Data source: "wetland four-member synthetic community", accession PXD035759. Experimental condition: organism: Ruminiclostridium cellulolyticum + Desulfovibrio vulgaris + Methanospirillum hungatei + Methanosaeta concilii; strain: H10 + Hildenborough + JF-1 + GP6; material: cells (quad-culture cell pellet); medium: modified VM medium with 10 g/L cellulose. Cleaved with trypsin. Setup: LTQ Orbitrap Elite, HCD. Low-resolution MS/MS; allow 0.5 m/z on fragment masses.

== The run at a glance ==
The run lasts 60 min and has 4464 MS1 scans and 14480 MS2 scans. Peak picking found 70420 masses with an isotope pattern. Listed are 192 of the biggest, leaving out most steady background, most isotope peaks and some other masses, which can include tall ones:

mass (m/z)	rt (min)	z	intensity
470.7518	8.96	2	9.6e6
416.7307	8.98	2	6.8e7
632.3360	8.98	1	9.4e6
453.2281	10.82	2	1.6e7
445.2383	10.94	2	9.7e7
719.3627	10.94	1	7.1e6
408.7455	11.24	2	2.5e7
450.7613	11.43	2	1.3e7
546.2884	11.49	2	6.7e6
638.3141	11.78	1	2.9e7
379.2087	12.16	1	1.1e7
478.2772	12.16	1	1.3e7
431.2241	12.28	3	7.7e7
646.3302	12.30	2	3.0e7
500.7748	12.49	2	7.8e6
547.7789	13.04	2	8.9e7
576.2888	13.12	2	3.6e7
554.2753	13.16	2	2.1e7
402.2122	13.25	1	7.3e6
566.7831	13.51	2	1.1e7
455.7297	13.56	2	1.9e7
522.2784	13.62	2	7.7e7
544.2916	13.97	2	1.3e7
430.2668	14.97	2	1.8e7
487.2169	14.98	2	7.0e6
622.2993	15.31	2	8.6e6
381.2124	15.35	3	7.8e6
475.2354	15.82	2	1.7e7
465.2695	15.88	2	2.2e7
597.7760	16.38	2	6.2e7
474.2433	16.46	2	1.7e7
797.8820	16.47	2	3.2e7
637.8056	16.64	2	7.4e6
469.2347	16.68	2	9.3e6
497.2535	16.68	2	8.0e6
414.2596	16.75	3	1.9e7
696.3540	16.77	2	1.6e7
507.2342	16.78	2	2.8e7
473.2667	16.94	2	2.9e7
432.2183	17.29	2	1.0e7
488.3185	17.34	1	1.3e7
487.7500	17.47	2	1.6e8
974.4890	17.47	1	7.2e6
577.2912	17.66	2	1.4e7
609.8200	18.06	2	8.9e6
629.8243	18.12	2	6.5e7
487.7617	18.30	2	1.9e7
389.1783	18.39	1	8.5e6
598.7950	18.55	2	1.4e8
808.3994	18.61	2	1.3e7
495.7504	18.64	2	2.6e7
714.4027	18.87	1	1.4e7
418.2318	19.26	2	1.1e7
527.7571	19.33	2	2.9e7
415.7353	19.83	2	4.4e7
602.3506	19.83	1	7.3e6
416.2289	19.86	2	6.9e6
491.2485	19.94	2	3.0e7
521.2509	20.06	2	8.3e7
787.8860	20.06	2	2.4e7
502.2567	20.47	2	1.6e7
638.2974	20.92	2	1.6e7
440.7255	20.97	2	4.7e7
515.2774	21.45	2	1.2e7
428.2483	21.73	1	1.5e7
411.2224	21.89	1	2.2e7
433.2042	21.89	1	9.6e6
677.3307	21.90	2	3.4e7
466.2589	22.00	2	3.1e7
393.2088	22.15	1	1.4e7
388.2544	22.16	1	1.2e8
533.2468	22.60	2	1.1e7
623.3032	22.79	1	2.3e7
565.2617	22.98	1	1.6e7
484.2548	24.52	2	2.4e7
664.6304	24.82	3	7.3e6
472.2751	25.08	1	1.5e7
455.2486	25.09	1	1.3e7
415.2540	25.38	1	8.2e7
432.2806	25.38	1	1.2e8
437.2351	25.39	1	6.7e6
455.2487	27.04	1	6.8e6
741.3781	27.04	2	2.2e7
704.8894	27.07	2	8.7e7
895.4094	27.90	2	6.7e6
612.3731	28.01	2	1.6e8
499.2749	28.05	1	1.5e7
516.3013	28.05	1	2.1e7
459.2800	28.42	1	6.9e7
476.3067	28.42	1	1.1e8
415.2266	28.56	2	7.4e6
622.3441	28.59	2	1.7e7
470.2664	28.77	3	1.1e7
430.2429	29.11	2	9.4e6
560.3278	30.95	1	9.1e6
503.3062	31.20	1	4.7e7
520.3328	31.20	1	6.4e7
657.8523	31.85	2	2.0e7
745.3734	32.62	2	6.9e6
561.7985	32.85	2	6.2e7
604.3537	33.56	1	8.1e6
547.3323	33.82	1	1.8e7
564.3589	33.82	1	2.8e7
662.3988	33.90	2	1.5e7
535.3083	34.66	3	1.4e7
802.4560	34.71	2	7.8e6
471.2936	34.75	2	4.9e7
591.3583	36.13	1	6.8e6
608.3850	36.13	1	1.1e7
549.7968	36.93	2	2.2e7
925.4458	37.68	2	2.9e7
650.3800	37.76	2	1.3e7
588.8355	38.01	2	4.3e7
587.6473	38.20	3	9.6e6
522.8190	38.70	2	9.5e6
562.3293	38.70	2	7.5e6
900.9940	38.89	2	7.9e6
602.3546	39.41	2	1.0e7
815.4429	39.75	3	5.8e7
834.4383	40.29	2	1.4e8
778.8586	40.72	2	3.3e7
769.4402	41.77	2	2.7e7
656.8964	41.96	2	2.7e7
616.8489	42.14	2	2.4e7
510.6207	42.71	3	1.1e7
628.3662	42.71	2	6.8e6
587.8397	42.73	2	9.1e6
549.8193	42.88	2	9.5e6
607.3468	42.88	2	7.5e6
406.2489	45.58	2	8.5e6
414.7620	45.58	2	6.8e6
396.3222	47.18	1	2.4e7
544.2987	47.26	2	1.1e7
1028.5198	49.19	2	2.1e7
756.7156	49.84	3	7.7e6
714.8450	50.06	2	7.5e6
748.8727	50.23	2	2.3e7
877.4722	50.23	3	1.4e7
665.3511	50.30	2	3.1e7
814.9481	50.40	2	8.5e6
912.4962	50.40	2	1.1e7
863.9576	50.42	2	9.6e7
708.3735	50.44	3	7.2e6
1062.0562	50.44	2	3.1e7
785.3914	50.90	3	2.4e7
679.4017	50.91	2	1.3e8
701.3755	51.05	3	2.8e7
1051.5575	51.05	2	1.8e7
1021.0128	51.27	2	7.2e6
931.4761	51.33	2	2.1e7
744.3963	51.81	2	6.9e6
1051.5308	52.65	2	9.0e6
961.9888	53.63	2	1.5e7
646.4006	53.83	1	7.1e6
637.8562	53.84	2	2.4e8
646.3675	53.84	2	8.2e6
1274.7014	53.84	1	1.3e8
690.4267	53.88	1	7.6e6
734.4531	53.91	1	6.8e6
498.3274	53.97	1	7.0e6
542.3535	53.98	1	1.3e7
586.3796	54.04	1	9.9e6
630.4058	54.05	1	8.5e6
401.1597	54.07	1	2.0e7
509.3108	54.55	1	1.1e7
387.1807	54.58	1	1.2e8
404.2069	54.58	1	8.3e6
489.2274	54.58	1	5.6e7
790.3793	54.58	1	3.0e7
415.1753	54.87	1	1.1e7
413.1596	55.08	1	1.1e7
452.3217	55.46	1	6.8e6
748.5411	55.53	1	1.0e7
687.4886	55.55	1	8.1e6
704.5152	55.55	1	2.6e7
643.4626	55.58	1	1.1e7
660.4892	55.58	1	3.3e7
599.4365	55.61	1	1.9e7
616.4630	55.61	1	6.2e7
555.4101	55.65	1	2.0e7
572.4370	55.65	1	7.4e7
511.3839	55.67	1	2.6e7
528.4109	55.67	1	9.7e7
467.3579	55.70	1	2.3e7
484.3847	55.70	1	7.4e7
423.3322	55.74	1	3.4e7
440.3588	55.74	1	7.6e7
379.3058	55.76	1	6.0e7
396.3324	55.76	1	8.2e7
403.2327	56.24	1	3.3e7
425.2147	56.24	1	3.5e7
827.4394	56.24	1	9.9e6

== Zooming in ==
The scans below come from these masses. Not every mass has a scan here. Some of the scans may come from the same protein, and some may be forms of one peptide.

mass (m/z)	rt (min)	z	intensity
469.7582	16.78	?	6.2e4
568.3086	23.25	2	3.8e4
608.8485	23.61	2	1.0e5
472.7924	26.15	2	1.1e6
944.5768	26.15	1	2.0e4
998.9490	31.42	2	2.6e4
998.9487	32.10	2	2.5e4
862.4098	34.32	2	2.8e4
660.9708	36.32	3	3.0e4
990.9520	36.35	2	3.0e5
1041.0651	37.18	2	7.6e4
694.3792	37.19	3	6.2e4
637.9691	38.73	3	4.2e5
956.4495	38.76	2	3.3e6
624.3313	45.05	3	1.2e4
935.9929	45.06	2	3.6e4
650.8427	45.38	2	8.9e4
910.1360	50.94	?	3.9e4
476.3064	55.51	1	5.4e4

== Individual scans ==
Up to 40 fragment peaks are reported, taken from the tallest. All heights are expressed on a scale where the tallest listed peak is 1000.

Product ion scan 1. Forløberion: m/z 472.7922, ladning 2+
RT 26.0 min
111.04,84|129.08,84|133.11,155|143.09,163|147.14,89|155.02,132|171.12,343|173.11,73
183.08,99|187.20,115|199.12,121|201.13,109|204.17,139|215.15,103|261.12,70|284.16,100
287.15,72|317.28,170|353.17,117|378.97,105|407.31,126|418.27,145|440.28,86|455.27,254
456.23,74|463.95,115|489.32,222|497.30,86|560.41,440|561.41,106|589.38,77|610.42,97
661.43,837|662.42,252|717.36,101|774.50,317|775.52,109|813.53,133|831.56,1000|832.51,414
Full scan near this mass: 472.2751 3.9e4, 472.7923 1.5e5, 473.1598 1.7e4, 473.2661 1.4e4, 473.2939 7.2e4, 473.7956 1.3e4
Proposed sequence: IGLTAATLGK (99%)
Labelled peaks:
y1-H2O: 129.08
a2: 143.09
y1: 147.14
b2: 171.12
y2-NH3: 187.20
y2: 204.17
b3: 284.16
y3: 317.28
y4: 418.27
p-H2O++: 463.95
y5: 489.32
y6: 560.41
y6 iso1: 561.41
b7-H2O: 610.42
y7: 661.43
y7 iso1: 662.42
y8: 774.50
y8 iso1: 775.52
y9-H2O: 813.53
y9: 831.56
y9 iso1: 832.51

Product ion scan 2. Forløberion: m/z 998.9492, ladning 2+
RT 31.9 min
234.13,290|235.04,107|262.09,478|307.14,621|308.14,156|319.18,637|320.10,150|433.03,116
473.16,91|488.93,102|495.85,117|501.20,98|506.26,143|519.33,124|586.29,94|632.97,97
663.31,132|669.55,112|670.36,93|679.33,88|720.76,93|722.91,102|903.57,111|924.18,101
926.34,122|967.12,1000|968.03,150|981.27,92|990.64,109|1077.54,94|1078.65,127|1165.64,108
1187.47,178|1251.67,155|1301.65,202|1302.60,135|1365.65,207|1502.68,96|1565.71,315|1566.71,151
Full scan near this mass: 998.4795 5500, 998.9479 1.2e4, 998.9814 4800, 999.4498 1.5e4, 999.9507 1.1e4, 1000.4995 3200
Proposed sequence: NFGISLNSSSSSM[Oxidation]YSNGTK (99%)
Labelled peaks:
a2: 234.13
b2: 262.09
b3: 319.18
y9++: 495.85
b5-H2O: 501.20
y5: 506.26
b5: 519.33
y6: 669.55
y8 or b9-NH3: 903.57
y10: 1077.54
y12: 1251.67
y13: 1365.65
y15: 1565.71
y15 iso1: 1566.71

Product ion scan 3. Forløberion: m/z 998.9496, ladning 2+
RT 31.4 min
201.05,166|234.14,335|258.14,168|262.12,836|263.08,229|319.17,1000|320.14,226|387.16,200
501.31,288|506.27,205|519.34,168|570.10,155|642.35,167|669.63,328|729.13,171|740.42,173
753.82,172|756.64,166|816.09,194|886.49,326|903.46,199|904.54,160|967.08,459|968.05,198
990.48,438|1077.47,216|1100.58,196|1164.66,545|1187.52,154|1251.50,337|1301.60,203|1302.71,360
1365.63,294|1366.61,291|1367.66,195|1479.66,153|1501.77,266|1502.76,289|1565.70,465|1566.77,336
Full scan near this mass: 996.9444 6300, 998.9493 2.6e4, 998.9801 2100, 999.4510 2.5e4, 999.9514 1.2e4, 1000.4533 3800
The same precursor as scan 2 and at about the same time. The peaks in common include scan 2's b2, b3, b5, y5, y10, y12, y13 and y15.
Proposed sequence: NFGISLNSSSSSM[Oxidation]YSNGTK (99%)
Labelled peaks:
a2: 234.14
b2: 262.12
b3: 319.17
b5-H2O: 501.31
y5: 506.27
b5: 519.34
y8 or b9-NH3: 903.46
y9: 990.48
y10: 1077.47
y11: 1164.66
y12: 1251.50
y13: 1365.63
y13 iso1: 1366.61
y15: 1565.70
y15 iso1: 1566.77

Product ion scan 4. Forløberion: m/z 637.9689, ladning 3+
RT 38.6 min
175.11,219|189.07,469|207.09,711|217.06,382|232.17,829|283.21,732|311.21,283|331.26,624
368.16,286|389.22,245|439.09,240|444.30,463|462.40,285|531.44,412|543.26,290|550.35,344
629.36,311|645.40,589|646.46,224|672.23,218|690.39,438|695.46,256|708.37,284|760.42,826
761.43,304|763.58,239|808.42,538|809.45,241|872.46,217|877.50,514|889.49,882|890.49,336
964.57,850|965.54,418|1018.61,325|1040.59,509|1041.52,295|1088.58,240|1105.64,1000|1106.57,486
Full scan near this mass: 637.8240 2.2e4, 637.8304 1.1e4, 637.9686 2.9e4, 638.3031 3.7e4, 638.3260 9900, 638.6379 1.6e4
Proposed sequence: STEAATFVSEEDNSLVGR (99%)
Labelled peaks:
y1: 175.11
b2: 189.07
y2: 232.17
y3: 331.26
b4: 389.22
y4: 444.30
y5: 531.44
b6-H2O: 543.26
y6: 645.40
y6 iso1: 646.46
b7-H2O: 690.39
b7: 708.37
y7: 760.42
y7 iso1: 761.43
y8-NH3: 872.46
y8: 889.49
y8 iso1: 890.49
y9: 1018.61
y10-NH3: 1088.58
y10: 1105.64
y10 iso1: 1106.57

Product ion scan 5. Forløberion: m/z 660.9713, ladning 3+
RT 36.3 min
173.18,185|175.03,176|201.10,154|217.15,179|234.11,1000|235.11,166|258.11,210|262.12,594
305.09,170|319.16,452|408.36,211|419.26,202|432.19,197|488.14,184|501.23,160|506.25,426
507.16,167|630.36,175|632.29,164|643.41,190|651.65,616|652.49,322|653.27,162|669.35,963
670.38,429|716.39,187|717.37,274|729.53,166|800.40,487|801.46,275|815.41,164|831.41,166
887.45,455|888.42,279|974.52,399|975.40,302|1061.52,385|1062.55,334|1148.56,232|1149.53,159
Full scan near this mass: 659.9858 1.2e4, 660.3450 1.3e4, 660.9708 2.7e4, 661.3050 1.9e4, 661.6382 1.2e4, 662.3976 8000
Against scan 2, this peptide measures about 15.99 Da lighter. Shared peaks include that scan's b2, b3, y5 and y6. Moved by the same mass: that scan's y10 to 1061.52.
Proposed sequence: NFGISLNSSSSSMYSNGTK (99%)
Labelled peaks:
a2: 234.11
b2: 262.12
y3: 305.09
b3: 319.16
y4: 419.26
b4: 432.19
y9++ or y5-H2O: 488.14
b5-H2O: 501.23
y5: 506.25
y5 iso1: 507.16
b6: 632.29
y6: 669.35
y6 iso1: 670.38
y7: 800.40
y7 iso1: 801.46
b8-H2O: 815.41
y8: 887.45
y8 iso1: 888.42
y9: 974.52
y9 iso1: 975.40
y10: 1061.52
y11: 1148.56
y11 iso1: 1149.53

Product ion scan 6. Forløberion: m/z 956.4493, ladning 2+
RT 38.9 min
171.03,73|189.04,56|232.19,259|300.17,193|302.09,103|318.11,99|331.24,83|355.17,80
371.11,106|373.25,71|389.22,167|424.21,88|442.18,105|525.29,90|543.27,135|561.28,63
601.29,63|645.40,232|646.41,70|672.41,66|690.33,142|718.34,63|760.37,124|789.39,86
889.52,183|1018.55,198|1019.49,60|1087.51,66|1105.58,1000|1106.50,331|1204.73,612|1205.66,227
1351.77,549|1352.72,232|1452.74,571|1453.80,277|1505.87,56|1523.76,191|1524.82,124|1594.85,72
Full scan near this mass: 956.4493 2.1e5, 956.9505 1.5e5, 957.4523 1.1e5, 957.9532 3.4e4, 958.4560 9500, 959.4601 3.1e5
The same neutral mass as scan 4, in a different charge state and at about the same time. Recurring here: that scan's b4, y2, y3, y6, y7, y8, y9 and y10.
Proposed sequence: STEAATFVSEEDNSLVGR (99%)
Labelled peaks:
b2-H2O: 171.03
b2: 189.04
y2: 232.19
b3-H2O: 300.17
b3: 318.11
y3: 331.24
b4-H2O: 371.11
b4: 389.22
b5-H2O: 442.18
b6-H2O: 543.27
b6: 561.28
y6: 645.40
y6 iso1: 646.41
b7-H2O: 690.33
y7: 760.37
b8-H2O: 789.39
y8: 889.52
y9: 1018.55
y9 iso1: 1019.49
y10-H2O: 1087.51
y10: 1105.58
y10 iso1: 1106.50
y11: 1204.73
y11 iso1: 1205.66
y12: 1351.77
y12 iso1: 1352.72
y13: 1452.74
y13 iso1: 1453.80
y14-H2O: 1505.87
y14: 1523.76
y14 iso1: 1524.82
y15: 1594.85

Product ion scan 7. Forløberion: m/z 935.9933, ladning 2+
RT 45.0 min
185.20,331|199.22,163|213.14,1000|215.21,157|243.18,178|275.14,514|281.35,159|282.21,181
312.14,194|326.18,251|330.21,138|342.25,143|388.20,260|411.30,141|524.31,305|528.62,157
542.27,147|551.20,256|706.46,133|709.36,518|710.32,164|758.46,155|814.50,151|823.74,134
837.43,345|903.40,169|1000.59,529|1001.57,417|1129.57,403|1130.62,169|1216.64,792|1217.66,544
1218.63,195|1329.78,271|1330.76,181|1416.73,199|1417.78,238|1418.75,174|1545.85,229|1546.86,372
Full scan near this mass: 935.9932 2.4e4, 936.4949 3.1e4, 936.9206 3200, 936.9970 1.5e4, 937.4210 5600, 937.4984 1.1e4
Proposed sequence: VLIQ[Deamidated]SLSEYQGTYIGAK (98%)
Labelled peaks:
a2: 185.20
b2: 213.14
y3: 275.14
b3: 326.18
y4: 388.20
b5-H2O: 524.31
b5: 542.27
y5: 551.20
y7: 709.36
y7 iso1: 710.32
y8: 837.43
y9: 1000.59
y9 iso1: 1001.57
y10: 1129.57
y10 iso1: 1130.62
y11: 1216.64
y11 iso1: 1217.66
y12: 1329.78
y12 iso1: 1330.76
y13: 1416.73
y14: 1545.85

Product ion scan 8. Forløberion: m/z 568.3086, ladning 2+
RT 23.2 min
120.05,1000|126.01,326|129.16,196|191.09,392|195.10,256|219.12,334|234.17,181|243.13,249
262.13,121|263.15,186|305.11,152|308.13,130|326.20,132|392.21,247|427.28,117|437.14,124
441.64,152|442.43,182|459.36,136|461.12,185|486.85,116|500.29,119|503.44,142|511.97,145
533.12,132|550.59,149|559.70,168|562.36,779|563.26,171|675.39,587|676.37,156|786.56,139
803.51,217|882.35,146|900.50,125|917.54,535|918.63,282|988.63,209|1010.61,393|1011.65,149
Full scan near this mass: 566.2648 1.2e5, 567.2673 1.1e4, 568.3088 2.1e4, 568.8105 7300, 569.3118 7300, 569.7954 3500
Proposed sequence: FANQLGLSASK (99%)
Labelled peaks:
y1-H2O: 129.16
a2: 191.09
b2: 219.12
y2: 234.17
y3 or a3: 305.11
y4: 392.21
y9++: 459.36
b4: 461.12
y6: 562.36
y6 iso1: 563.26
y7: 675.39
y7 iso1: 676.37
y8: 803.51
y9-NH3: 900.50
y9: 917.54
y9 iso1: 918.63
y10: 988.63

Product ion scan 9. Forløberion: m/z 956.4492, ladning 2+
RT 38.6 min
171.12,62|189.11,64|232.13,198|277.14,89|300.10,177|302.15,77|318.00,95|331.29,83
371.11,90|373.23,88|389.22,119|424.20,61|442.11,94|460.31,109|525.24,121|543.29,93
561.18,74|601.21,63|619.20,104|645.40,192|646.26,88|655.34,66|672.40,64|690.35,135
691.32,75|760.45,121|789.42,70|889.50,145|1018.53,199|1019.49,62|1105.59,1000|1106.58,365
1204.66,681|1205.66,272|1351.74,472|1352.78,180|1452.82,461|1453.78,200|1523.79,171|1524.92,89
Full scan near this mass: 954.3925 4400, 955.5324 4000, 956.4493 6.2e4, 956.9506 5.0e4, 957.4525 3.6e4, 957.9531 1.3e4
The same precursor as scan 6 and at about the same time. Shared peaks include scan 6's y7, y8, y9, y10, y11, y12, y13 and y14.
Proposed sequence: STEAATFVSEEDNSLVGR (99%)
Labelled peaks:
b2-H2O: 171.12
b2: 189.11
y2: 232.13
b3-H2O: 300.10
b3: 318.00
y3: 331.29
b4-H2O: 371.11
b4: 389.22
b5-H2O: 442.11
b5: 460.31
b6-H2O: 543.29
b6: 561.18
y6: 645.40
y6 iso1: 646.26
b7-H2O: 690.35
y7: 760.45
b8-H2O: 789.42
y8: 889.50
y9: 1018.53
y9 iso1: 1019.49
y10: 1105.59
y10 iso1: 1106.58
y11: 1204.66
y11 iso1: 1205.66
y12: 1351.74
y12 iso1: 1352.78
y13: 1452.82
y13 iso1: 1453.78
y14: 1523.79
y14 iso1: 1524.92

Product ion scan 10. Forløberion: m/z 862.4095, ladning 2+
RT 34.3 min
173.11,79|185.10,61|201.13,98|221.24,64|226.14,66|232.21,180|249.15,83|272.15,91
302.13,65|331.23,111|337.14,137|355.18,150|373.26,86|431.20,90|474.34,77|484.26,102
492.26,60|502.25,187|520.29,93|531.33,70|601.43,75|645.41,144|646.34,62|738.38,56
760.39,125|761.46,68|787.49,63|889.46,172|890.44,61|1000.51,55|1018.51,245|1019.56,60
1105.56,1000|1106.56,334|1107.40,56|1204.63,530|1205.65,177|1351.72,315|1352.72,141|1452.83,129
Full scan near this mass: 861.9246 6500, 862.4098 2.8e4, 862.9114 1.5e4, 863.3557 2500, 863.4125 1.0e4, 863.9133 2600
Relative to scan 9, this peptide measures about 188.08 Da lighter. Recurring here: that scan's y6, y7, y8, y9, y10, y11, y12 and y13. Moved by the same mass: scan 9's b4 to 201.13 (b2 here), b5 to 272.15 (b3 here), b6 to 373.26 (b4 here).
Proposed sequence: EAATFVSEEDNSLVGR (99%)
Labelled peaks:
a2: 173.11
b2: 201.13
y2: 232.21
b3: 272.15
y3: 331.23
b4-H2O: 355.18
b4: 373.26
a5: 492.26
b5-H2O: 502.25
b5: 520.29
y5: 531.33
b6-H2O: 601.43
y6: 645.41
y6 iso1: 646.34
y7: 760.39
y7 iso1: 761.46
y8: 889.46
y8 iso1: 890.44
y9-H2O: 1000.51
y9: 1018.51
y9 iso1: 1019.56
y10: 1105.56
y10 iso1: 1106.56
y11: 1204.63
y11 iso1: 1205.65
y12: 1351.72
y12 iso1: 1352.72
y13: 1452.83

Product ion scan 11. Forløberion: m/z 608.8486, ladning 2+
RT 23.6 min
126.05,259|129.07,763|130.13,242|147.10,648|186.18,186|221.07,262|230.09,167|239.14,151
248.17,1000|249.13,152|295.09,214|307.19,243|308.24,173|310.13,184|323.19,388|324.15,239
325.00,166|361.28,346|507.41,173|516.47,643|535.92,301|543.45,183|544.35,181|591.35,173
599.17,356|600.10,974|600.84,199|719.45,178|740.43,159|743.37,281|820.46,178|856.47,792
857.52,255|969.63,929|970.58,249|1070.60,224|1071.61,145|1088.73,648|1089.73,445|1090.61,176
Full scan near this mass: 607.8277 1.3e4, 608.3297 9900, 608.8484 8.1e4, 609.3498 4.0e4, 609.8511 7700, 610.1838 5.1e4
Proposed sequence: KGPNTSASIITK (99%)
Labelled peaks:
y1-H2O: 129.07
y1: 147.10
b2: 186.18
y2-H2O: 230.09
y2: 248.17
y3: 361.28
y10-H2O++: 507.41
y10++: 516.47
b11++ or y11-H2O++: 535.92
y5-H2O: 543.45
p-H2O++: 600.10
y7: 719.45
b8: 743.37
y8: 820.46
b9: 856.47
b9 iso1: 857.52
b10: 969.63
b10 iso1: 970.58
b11: 1070.60
y11: 1088.73
y11 iso1: 1089.73

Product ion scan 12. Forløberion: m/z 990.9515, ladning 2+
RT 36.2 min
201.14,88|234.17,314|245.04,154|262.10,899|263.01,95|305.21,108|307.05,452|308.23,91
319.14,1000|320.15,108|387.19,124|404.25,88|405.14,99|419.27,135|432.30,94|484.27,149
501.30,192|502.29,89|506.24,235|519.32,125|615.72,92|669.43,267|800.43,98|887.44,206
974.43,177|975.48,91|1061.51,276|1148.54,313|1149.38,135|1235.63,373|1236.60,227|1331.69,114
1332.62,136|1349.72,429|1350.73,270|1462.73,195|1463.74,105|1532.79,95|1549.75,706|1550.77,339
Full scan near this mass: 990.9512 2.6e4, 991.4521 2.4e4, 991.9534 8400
Same neutral mass as scan 5, in a different charge state and at about the same time. Recurring here: scan 5's y4, y5, y6, y7, y8, y9, y10 and y11.
Proposed sequence: NFGISLNSSSSSMYSNGTK (99%)
Labelled peaks:
a2: 234.17
b2-NH3: 245.04
b2: 262.10
y3: 305.21
b3: 319.14
a4: 404.25
y4: 419.27
b4: 432.30
b5-H2O: 501.30
y5: 506.24
b5: 519.32
y6: 669.43
y7: 800.43
y8: 887.44
y9: 974.43
y9 iso1: 975.48
y10: 1061.51
y11: 1148.54
y11 iso1: 1149.38
y12: 1235.63
y12 iso1: 1236.60
y13-H2O: 1331.69
y13-NH3: 1332.62
y13: 1349.72
y13 iso1: 1350.73
y14: 1462.73
y14 iso1: 1463.74
y15-NH3: 1532.79
y15: 1549.75
y15 iso1: 1550.77

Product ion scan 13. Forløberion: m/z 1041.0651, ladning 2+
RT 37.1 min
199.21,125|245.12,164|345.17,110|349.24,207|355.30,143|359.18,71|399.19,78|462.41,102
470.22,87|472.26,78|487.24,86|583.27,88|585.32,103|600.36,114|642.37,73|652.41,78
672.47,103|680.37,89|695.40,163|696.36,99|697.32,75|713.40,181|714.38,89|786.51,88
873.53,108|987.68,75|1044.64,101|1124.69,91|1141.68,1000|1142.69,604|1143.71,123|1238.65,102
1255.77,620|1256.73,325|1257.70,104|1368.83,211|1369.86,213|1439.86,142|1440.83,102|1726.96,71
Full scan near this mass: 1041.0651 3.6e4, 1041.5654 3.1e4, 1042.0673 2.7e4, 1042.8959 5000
Proposed sequence: LIQTDAAINPGNSGGPLLTTK (99%)
Labelled peaks:
a2: 199.21
y3: 349.24
b3: 355.30
y4: 462.41
b6: 642.37
y6: 672.47
b7-H2O: 695.40
b7: 713.40
b7 iso1: 714.38
y8: 786.51
y9: 873.53
y10: 987.68
y11: 1044.64
y12-NH3: 1124.69
y12: 1141.68
y12 iso1: 1142.69
y13-NH3: 1238.65
y13: 1255.77
y13 iso1: 1256.73
y14: 1368.83
y14 iso1: 1369.86
y15: 1439.86
y15 iso1: 1440.83
y18: 1726.96

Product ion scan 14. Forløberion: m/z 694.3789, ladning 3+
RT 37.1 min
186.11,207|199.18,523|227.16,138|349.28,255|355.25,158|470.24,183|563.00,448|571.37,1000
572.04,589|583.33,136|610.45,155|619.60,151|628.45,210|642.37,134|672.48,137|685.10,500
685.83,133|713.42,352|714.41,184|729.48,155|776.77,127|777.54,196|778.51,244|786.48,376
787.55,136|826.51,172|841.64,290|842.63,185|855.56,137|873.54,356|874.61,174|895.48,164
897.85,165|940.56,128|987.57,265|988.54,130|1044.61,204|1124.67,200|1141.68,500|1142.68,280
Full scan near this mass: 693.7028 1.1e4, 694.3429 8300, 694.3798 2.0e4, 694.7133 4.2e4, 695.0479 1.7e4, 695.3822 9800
The same neutral mass as scan 13, at another charge and at about the same time. Recurring here: that scan's b7, y3, y6, y8, y9, y10, y11 and y12.
Proposed sequence: LIQTDAAINPGNSGGPLLTTK (99%)
Labelled peaks:
a2: 199.18
b2: 227.16
y3: 349.28
b3: 355.25
b5 or y12++: 571.37
y13-H2O++: 619.60
y13++: 628.45
b6: 642.37
y6: 672.48
y14++: 685.10
b7: 713.42
b7 iso1: 714.41
y7: 729.48
y8: 786.48
y8 iso1: 787.55
b8: 826.51
y9: 873.54
y9 iso1: 874.61
b9: 940.56
y10: 987.57
y10 iso1: 988.54
y11: 1044.61
y12-NH3: 1124.67
y12: 1141.68
y12 iso1: 1142.68

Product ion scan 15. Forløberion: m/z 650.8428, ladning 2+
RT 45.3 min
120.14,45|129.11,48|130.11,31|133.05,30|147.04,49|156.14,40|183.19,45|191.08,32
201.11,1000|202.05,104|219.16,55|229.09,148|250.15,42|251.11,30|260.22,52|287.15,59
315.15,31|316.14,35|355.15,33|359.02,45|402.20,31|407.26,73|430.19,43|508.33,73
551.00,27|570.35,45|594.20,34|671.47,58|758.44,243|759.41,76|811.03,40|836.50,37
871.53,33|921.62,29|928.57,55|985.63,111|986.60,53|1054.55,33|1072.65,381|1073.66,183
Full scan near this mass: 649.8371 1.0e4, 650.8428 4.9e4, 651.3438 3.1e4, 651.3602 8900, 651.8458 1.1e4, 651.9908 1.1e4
Proposed sequence: DISGGISYTFLK (99%)
Labelled peaks:
imm. F: 120.14
y1-H2O: 129.11
y1: 147.04
a2: 201.11
b2: 229.09
y2: 260.22
b3: 316.14
b4-H2O: 355.15
a5: 402.20
y3: 407.26
b5: 430.19
y4: 508.33
y5: 671.47
y6: 758.44
y6 iso1: 759.41
y7: 871.53
y8: 928.57
y9: 985.63
y9 iso1: 986.60
y10-H2O: 1054.55
y10: 1072.65
y10 iso1: 1073.66

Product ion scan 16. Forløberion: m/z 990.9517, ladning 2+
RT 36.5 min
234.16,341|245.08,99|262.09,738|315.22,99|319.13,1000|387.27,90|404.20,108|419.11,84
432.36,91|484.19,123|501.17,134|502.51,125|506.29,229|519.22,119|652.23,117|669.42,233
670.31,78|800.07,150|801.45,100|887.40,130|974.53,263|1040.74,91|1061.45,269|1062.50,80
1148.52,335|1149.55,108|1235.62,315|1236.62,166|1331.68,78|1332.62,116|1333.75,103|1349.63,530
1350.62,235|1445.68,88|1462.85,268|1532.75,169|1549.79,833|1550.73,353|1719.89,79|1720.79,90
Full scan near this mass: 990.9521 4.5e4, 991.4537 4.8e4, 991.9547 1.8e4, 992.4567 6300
The same precursor as scan 12 and at about the same time. The peaks in common include scan 12's y8, y9, y10, y11, y12, y13, y14 and y15.
Proposed sequence: NFGISLNSSSSSMYSNGTK (99%)
Labelled peaks:
a2: 234.16
b2-NH3: 245.08
b2: 262.09
b3: 319.13
a4: 404.20
y4: 419.11
b4: 432.36
b5-H2O: 501.17
y5: 506.29
b5: 519.22
y6-NH3: 652.23
y6: 669.42
y6 iso1: 670.31
y8: 887.40
y9: 974.53
y10: 1061.45
y10 iso1: 1062.50
y11: 1148.52
y11 iso1: 1149.55
y12: 1235.62
y12 iso1: 1236.62
y13-H2O: 1331.68
y13-NH3: 1332.62
y13-NH3 iso1: 1333.75
y13: 1349.63
y13 iso1: 1350.62
y14-NH3: 1445.68
y14: 1462.85
y15-NH3: 1532.75
y15: 1549.79
y15 iso1: 1550.73
y17: 1719.89
y17 iso1: 1720.79

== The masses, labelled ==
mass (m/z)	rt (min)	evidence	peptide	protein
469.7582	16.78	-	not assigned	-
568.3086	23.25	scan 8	FANQLGLSASK	Peptidase S1 and S6 chymotrypsin/Hap (B8I2S7)
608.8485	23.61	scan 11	KGPNTSASIITK	NLP/P60 protein (B8I3G1)
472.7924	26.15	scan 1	IGLTAATLGK	Peptidase S1 and S6 chymotrypsin/Hap (B8I2S7)
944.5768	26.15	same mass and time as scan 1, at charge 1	IGLTAATLGK	Peptidase S1 and S6 chymotrypsin/Hap (B8I2S7)
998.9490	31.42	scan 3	NFGISLNSSSSSM[Oxidation]YSNGTK	NLP/P60 protein (B8I3G1)
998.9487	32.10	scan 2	NFGISLNSSSSSM[Oxidation]YSNGTK	NLP/P60 protein (B8I3G1)
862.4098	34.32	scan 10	EAATFVSEEDNSLVGR	NLP/P60 protein (B8I3G1)
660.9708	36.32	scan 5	NFGISLNSSSSSMYSNGTK	NLP/P60 protein (B8I3G1)
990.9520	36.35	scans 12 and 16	NFGISLNSSSSSMYSNGTK	NLP/P60 protein (B8I3G1)
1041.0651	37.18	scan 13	LIQTDAAINPGNSGGPLLTTK	Peptidase S1 and S6 chymotrypsin/Hap (B8I2S7)
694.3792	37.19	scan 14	LIQTDAAINPGNSGGPLLTTK	Peptidase S1 and S6 chymotrypsin/Hap (B8I2S7)
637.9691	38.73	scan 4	STEAATFVSEEDNSLVGR	NLP/P60 protein (B8I3G1)
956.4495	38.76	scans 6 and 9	STEAATFVSEEDNSLVGR	NLP/P60 protein (B8I3G1)
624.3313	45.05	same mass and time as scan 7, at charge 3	VLIQ[Deamidated]SLSEYQGTYIGAK	NLP/P60 protein (B8I3G1)
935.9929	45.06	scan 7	VLIQ[Deamidated]SLSEYQGTYIGAK	NLP/P60 protein (B8I3G1)
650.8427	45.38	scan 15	DISGGISYTFLK	DUF402 domain-containing protein (B8I8G2)
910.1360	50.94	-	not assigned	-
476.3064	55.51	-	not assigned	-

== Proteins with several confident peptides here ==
- Scans 1, 8, 13 and 14: 3 peptides of Peptidase S1 and S6 chymotrypsin/Hap (Ccel_1719, B8I2S7). These scans cover residues 55-65, 166-175 and 220-240 of its 374 residues.
- Scans 2, 3, 4, 5, 6, 7, 9, 10, 11, 12 and 16: 5 peptides of NLP/P60 protein (Ccel_1956, B8I3G1). These scans cover residues 43-54, 160-177, 212-230 and 277-293 of its 296 residues.